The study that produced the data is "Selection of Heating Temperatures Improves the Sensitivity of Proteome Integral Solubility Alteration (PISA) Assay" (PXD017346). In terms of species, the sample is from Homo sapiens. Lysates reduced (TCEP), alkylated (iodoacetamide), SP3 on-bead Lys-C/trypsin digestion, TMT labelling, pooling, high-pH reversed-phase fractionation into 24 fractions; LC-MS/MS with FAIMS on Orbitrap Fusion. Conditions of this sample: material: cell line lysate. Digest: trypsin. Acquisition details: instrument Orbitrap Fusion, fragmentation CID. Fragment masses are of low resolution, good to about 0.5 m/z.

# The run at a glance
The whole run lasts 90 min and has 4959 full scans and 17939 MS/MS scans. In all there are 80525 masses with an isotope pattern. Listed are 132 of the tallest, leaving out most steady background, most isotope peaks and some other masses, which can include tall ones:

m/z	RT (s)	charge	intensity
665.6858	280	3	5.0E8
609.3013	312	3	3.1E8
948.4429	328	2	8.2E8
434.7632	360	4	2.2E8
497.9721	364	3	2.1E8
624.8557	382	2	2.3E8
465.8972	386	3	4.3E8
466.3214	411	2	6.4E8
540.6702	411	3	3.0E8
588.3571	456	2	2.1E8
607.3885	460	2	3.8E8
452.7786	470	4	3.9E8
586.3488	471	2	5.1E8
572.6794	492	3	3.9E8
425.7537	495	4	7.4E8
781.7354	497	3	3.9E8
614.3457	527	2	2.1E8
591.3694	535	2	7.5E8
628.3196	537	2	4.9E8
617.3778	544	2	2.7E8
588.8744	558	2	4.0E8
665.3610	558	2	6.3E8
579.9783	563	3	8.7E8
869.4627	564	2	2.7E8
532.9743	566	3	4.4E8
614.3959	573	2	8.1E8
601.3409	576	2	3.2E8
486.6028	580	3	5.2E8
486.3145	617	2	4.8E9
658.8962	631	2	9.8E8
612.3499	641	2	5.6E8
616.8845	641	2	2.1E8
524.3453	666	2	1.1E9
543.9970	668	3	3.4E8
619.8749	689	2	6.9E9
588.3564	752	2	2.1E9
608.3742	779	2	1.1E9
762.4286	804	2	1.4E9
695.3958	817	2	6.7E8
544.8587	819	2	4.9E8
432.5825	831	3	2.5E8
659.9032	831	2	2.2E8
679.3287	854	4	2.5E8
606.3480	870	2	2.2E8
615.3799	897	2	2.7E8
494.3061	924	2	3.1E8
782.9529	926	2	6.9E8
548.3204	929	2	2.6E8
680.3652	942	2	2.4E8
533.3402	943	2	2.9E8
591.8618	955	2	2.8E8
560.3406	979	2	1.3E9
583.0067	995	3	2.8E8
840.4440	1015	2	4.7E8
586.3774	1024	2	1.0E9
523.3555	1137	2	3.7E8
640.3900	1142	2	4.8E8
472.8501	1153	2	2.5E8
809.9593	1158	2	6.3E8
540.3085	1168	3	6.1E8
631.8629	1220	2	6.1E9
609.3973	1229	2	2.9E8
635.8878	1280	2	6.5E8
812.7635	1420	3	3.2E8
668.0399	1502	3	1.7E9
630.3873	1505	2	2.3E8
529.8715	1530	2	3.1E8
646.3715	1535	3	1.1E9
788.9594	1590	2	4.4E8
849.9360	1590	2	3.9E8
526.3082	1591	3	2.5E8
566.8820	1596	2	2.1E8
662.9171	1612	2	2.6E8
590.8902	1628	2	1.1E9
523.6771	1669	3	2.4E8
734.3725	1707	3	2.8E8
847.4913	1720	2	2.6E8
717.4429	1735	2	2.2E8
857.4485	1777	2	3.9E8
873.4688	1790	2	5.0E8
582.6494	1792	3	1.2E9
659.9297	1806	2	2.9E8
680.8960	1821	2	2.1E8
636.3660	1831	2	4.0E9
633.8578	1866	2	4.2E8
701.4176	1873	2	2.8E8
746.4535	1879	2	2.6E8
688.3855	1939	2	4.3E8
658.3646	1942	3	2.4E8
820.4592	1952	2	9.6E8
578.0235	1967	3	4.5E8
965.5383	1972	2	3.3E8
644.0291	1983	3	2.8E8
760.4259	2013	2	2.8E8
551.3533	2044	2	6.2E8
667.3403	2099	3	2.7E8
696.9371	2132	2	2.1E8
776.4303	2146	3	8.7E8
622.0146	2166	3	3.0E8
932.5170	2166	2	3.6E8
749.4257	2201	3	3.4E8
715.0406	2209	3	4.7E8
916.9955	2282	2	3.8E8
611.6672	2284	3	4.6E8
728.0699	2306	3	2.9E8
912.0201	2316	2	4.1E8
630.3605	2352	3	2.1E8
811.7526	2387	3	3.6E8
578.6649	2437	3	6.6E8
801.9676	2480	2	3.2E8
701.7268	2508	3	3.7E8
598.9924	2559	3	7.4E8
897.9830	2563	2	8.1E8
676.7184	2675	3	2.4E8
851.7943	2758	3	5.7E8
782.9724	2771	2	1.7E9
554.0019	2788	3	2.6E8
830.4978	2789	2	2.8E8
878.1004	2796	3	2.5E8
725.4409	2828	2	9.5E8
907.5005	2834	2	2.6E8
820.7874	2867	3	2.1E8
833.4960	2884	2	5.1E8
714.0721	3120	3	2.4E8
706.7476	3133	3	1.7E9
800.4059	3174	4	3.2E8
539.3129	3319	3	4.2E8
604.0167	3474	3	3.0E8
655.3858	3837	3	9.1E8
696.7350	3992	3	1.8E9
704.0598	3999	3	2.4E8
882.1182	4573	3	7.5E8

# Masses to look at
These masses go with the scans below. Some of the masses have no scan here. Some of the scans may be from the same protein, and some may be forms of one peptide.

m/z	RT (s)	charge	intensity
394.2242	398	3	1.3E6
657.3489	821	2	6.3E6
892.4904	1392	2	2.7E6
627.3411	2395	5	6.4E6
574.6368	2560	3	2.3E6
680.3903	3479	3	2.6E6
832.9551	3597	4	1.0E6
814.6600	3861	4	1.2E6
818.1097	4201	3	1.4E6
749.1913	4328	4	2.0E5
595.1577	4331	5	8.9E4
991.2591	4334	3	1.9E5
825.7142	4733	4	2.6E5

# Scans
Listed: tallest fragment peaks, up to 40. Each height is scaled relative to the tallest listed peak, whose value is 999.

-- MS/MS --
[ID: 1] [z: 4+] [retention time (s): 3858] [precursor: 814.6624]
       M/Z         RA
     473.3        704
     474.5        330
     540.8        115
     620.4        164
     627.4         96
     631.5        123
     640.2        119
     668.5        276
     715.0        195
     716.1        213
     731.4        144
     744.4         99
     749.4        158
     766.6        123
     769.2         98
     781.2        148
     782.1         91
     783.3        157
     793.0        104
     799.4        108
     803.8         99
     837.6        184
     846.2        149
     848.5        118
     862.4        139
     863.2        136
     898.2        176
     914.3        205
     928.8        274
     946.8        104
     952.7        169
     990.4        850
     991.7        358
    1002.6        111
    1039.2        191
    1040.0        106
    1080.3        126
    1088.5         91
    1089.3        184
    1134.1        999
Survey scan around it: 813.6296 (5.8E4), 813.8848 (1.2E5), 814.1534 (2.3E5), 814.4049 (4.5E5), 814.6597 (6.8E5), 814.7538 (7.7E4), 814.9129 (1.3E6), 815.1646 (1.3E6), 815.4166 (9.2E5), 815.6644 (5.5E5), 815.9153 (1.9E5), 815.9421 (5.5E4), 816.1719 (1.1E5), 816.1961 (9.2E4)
Peak labels:
473.3	y2
620.4	y3
837.6	y5
540.8	y7^2
668.5	y10^2
848.5	y13^2
914.3	y14^2
749.4	b5
862.4	b6
990.4	b7
781.2	b12^2
1039.2	b17^2
1088.5	b18^2
731.4	b5-H2O
Match: (tmt)-IFDGSLQPQDVMC(cam)SIGVVDQGC(cam)FPK(tmt), high

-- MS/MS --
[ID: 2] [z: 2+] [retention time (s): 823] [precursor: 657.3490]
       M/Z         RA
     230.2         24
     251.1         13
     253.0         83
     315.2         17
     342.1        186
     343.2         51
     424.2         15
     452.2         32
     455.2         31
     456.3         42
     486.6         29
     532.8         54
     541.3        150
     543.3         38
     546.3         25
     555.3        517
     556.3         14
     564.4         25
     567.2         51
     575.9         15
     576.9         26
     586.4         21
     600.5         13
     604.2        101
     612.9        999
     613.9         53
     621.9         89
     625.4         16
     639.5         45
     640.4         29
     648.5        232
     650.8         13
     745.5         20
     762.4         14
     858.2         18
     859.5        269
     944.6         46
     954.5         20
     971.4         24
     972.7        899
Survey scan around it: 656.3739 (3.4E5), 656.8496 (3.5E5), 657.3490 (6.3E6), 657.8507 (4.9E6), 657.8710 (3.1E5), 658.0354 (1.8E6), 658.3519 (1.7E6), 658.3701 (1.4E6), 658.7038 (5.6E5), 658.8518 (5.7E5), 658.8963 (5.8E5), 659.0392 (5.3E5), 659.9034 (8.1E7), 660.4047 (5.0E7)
Peak labels:
342.1	y3
455.2	y4
971.4	y9
456.3	b2
543.3	b3
745.5	b5
859.5	b6
972.7	b7
555.3	b8^2
612.9	b9^2
944.6	a7
648.5	p-H2O^2
Match: (tmt)-LLSDSNLHDA, very high

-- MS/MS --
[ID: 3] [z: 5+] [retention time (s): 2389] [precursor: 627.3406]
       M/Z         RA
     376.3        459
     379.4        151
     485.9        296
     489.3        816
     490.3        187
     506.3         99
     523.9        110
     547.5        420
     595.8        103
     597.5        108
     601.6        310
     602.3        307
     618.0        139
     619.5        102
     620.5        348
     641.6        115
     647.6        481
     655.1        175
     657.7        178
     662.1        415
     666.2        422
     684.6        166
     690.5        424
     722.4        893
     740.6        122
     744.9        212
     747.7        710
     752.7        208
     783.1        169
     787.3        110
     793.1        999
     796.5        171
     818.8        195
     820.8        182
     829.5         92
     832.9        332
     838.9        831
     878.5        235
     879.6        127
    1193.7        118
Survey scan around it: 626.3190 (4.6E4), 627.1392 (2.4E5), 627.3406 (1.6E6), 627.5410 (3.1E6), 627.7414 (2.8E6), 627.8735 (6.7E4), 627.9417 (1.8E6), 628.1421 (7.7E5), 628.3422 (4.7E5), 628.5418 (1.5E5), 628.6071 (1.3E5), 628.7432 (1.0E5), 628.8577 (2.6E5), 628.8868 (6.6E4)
Peak labels:
376.3	y1
489.3	y2
620.5	y3
379.4	y4^2
523.9	y10^3
820.8	y11^2
547.5	y11^3
647.6	y13^3
690.5	y14^3
752.7	y15^3
796.5	y16^3
506.3	b2
619.5	b3
878.5	b5
597.5	b7^2
666.2	b8^2
783.1	b10^2
818.8	b11^2
722.4	b14^3
793.1	b16^3
747.7	b9^2 or b4
838.9	y17^3 or b17^3
1193.7	b7 or y16^2
490.3	y2 iso1
879.6	b5 iso1
Match: (tmt)-LYLQMWEHYAAGNK(tmt)PDHMIK(tmt), very high

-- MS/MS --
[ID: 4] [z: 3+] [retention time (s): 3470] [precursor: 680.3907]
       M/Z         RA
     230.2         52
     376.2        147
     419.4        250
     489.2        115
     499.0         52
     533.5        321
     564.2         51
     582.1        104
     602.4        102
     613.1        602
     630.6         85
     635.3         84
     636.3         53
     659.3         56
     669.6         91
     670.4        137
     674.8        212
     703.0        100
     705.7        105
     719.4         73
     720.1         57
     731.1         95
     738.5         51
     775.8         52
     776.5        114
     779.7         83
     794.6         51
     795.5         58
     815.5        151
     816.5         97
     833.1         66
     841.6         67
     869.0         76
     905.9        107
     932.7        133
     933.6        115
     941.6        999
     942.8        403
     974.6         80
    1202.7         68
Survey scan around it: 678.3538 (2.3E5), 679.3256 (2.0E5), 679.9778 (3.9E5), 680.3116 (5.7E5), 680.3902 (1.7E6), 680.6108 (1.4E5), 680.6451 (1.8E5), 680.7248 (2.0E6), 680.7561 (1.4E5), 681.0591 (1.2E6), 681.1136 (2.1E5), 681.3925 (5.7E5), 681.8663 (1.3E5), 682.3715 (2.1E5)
Peak labels:
376.2	y1
489.2	y2
602.4	y3
815.5	y5
533.5	y7^2
703.0	y10^2
635.3	b4
974.6	b7
613.1	b9^2
669.6	b10^2
719.4	b11^2
775.8	b12^2
674.8	p-H2O^3
816.5	y5 iso1
Match: (tmt)-GNFSPLELDNVLLK(tmt) plus a sodium ion in place of a proton (+21.982 Da), site not determined, low

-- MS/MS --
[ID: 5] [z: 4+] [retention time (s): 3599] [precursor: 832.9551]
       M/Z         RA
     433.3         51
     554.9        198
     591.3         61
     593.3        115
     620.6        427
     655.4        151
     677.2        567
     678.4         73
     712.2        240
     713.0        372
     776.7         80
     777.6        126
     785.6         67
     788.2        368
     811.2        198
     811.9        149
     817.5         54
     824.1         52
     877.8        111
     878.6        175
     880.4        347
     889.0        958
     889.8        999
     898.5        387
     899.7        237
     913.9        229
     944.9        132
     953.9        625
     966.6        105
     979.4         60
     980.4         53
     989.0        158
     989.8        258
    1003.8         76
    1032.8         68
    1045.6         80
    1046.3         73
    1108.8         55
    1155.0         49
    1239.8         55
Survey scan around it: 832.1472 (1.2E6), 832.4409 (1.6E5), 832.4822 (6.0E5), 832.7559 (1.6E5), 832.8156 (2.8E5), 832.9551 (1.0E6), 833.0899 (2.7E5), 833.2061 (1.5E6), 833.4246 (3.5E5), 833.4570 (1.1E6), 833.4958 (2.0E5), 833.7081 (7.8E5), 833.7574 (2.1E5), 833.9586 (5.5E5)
Peak labels:
433.3	y2
591.3	y4
877.8	y15^2
953.9	y16^2
989.0	y17^2
1045.6	y18^2
785.6	b5
898.5	b6
1108.8	b8
554.9	b8^2
1239.8	b9
620.6	b9^2
677.2	b10^2
788.2	b12^2
1155.0	b19^2
944.9	y16-H2O^2 or y16-NH3^2
899.7	b6 iso1
Match: (tmt)-IQENALPLMLAEPPQNLIAQSQSGTGK(tmt) + a sodium ion in place of a proton (+21.982 Da) (site open), low

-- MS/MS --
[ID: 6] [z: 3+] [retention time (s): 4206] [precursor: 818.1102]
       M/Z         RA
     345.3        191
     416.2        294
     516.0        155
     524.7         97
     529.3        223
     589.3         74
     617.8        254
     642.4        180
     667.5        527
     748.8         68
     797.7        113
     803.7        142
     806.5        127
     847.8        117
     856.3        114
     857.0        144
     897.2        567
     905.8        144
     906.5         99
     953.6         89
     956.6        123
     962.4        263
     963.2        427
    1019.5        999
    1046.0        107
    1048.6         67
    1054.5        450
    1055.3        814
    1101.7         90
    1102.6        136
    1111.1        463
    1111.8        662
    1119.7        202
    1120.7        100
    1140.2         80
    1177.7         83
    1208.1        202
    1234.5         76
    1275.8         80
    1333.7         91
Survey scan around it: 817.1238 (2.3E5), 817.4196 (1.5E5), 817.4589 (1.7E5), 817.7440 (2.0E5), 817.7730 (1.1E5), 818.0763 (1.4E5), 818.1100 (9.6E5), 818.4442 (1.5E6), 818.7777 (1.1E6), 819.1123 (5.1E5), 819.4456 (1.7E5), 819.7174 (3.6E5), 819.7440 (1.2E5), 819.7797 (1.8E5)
Peak labels:
345.3	y3
416.2	y4
642.4	y6
956.6	y9
1119.7	y10
1275.8	y12
1048.6	b8
524.7	b8^2
1177.7	b9
589.3	b9^2
1234.5	b10
617.8	b10^2
1333.7	b11
667.5	b11^2
748.8	b12^2
856.3	b14^2
905.8	b15^2
962.4	b16^2
1019.5	b17^2
1054.5	b18^2
1111.1	b19^2
897.2	b15-H2O^2
529.3	y5 or b3-H2O
953.6	y18^2 or b16-H2O^2
1046.0	b18-H2O^2 or b18-NH3^2
1120.7	y10 iso1
Match: (tmt)-STEGTETIEGVYNTVLLAIGR, very high

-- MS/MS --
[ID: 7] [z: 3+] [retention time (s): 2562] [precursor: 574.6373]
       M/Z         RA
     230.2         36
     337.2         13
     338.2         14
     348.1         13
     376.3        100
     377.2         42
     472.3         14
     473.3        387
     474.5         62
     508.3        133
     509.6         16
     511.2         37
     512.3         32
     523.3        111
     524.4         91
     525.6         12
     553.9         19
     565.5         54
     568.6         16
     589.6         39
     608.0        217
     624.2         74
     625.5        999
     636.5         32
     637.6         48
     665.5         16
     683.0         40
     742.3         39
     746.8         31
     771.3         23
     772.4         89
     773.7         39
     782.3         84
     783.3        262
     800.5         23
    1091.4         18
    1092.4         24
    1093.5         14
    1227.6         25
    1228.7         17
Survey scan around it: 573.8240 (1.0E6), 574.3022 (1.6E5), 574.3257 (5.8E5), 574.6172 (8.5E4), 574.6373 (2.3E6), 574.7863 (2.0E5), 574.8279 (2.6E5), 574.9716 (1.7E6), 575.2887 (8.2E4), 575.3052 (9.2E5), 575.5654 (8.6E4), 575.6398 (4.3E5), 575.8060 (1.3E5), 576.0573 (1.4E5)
Peak labels:
376.3	y1
473.3	y2
523.3	y7^2
608.0	y9^2
508.3	b2
565.5	b3
625.5	b9^2
Match: (tmt)-YDGLVGMFDPK(tmt) with a sodium ion in place of a proton (+21.982 Da) (unlocalised), high

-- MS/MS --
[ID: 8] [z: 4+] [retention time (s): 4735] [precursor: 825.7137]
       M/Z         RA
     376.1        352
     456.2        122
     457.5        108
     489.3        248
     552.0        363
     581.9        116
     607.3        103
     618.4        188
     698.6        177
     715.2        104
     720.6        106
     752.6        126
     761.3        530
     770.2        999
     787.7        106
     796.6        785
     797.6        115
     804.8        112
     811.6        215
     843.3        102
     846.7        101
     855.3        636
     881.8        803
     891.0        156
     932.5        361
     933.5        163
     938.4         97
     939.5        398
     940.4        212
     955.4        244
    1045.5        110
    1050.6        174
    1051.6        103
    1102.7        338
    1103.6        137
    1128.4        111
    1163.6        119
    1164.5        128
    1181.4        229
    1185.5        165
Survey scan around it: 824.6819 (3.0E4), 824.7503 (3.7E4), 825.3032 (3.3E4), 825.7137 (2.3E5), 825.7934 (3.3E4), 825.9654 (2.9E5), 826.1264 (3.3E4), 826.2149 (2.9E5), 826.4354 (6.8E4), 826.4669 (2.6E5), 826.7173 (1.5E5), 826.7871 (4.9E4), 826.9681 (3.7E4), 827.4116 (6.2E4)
Peak labels:
376.1	y1
489.3	y2
618.4	y3
932.5	y6
1045.5	y7
770.2	y12^2
855.3	y14^2
891.0	y15^2
955.4	y16^2
1181.4	y19^2
456.2	b2
811.6	b5
939.5	b6
1102.7	b7
552.0	b7^2
796.6	b11^2
1128.4	b18^2
933.5	y6 iso1
940.4	b6 iso1
1103.6	b7 iso1
Match: (tmt)-LLNQLQYC(cam)EEAGIPLVAIIGEQELK(tmt), very high

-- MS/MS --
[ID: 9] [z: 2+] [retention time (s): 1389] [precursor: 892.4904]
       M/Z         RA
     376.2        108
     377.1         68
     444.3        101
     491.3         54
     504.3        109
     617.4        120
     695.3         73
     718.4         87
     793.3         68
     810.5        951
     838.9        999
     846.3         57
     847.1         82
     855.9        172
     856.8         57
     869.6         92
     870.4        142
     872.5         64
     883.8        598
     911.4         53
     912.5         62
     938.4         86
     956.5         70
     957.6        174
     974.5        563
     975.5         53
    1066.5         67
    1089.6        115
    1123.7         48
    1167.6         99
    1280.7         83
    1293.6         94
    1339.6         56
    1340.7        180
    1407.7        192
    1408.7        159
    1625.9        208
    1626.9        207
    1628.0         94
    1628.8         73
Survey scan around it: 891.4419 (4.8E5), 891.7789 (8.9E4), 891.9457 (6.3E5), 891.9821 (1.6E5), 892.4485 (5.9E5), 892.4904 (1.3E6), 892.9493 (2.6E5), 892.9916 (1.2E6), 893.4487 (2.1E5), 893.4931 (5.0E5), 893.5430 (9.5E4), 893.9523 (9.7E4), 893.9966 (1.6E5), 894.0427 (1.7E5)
Peak labels:
376.2	y1
504.3	y2
617.4	y3
718.4	y4
974.5	y6
1089.6	y7
1293.6	y9
1407.7	y10
491.3	b2
695.3	b4
810.5	b5
938.4	b6
1066.5	b7
1167.6	b8
1280.7	b9
956.5	y6-H2O
793.3	b5-NH3
883.8	p-H2O^2
975.5	y6 iso1
Match: (tmt)-FNGFDQQTLQK(tmt), very high

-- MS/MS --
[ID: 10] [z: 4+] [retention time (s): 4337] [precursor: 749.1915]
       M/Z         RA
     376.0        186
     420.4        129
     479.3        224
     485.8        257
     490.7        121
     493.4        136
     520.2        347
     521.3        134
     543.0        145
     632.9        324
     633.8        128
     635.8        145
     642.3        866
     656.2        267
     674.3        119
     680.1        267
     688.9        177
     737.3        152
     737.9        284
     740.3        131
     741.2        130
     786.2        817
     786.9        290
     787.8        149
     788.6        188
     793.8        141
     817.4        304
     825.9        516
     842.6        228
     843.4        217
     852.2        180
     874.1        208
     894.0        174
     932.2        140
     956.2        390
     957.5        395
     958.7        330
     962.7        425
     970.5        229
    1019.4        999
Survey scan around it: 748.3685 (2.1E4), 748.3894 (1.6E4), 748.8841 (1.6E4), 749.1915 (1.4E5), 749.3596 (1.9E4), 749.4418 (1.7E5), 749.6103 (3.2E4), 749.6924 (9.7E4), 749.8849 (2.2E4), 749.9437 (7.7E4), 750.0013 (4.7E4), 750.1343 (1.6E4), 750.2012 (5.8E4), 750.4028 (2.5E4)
Peak labels:
376.0	y1
520.2	y3
957.5	y7
479.3	y7^2
737.3	y11^2
786.2	y12^2
842.6	y13^2
956.2	y15^2
970.5	b7
825.9	b13^2
894.0	b14^2
962.7	b15^2
1019.4	b16^2
521.3	y3 iso1
Match: (tmt)-QVVSTLLINIIPEDHIPLNLSGK(tmt) and a sodium ion in place of a proton (+21.982 Da), position not fixed by the fragments, low

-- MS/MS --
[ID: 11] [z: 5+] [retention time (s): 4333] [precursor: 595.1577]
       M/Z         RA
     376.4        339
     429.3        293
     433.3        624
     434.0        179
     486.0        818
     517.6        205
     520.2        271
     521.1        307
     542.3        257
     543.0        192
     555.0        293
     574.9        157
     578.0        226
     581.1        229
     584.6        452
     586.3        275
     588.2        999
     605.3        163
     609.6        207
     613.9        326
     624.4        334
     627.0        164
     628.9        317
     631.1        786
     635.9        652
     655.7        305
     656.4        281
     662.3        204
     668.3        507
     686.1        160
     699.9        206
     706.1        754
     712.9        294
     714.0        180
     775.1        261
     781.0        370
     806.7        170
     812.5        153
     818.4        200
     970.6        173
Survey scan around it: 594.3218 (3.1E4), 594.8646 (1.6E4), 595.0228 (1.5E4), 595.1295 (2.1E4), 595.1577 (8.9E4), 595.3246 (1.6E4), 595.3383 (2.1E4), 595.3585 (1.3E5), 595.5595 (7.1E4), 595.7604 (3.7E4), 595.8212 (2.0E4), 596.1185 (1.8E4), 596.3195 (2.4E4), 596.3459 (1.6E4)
Peak labels:
376.4	y1
433.3	y2
520.2	y3
775.1	y12^2
555.0	y13^3
668.3	y16^3
706.1	y17^3
970.6	b7
712.9	b11^2
429.3	a2 or b6^2
Match: (tmt)-QVVSTLLINIIPEDHIPLNLSGK(tmt), high

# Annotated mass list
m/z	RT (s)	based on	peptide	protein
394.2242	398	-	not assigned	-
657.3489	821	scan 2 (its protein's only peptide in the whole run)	(tmt)-LLSDSNLHDA	CIAPIN1 (rests on one peptide)
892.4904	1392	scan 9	(tmt)-FNGFDQQTLQK(tmt)	ARHGAP29
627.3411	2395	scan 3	(tmt)-LYLQMWEHYAAGNK(tmt)PDHMIK(tmt)	OGT
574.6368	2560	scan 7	(tmt)-YDGLVGMFDPK(tmt) + a sodium ion in place of a proton (+21.982 Da) (site open)	HARS1 (or a close relative)
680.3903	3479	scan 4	(tmt)-GNFSPLELDNVLLK(tmt) and a sodium ion in place of a proton (+21.982 Da), position not fixed by the fragments (only a guess)	ARHGAP29, if the peptide is right
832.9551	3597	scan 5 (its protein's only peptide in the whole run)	(tmt)-IQENALPLMLAEPPQNLIAQSQSGTGK(tmt) and a sodium ion in place of a proton (+21.982 Da), position not fixed by the fragments (only a guess)	DDX19B, if the peptide is right (rests on one peptide)
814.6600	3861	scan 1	(tmt)-IFDGSLQPQDVMC(cam)SIGVVDQGC(cam)FPK(tmt)	ARHGAP29
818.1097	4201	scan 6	(tmt)-STEGTETIEGVYNTVLLAIGR	TXNRD3
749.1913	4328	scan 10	(tmt)-QVVSTLLINIIPEDHIPLNLSGK(tmt) + a sodium ion in place of a proton (+21.982 Da) (site open) (only a guess)	POLR1A, if the peptide is right
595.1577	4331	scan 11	(tmt)-QVVSTLLINIIPEDHIPLNLSGK(tmt)	POLR1A
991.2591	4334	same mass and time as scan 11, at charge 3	(tmt)-QVVSTLLINIIPEDHIPLNLSGK(tmt)	POLR1A
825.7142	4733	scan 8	(tmt)-LLNQLQYC(cam)EEAGIPLVAIIGEQELK(tmt)	HARS1

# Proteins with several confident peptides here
- Scans 1 and 9: 2 peptides of Rho GTPase-activating protein 29 (ARHGAP29, Q52LW3). These scans cover residues 885-909 and 1069-1079 of its 1261 residues. Scan 4 may belong here too.
- Scans 7 and 8: 2 peptides of Histidine--tRNA ligase, cytoplasmic (HARS1, P12081). These scans cover residues 363-373 and 448-472 of its 509 residues. 1 of the peptides could also come from a close relative.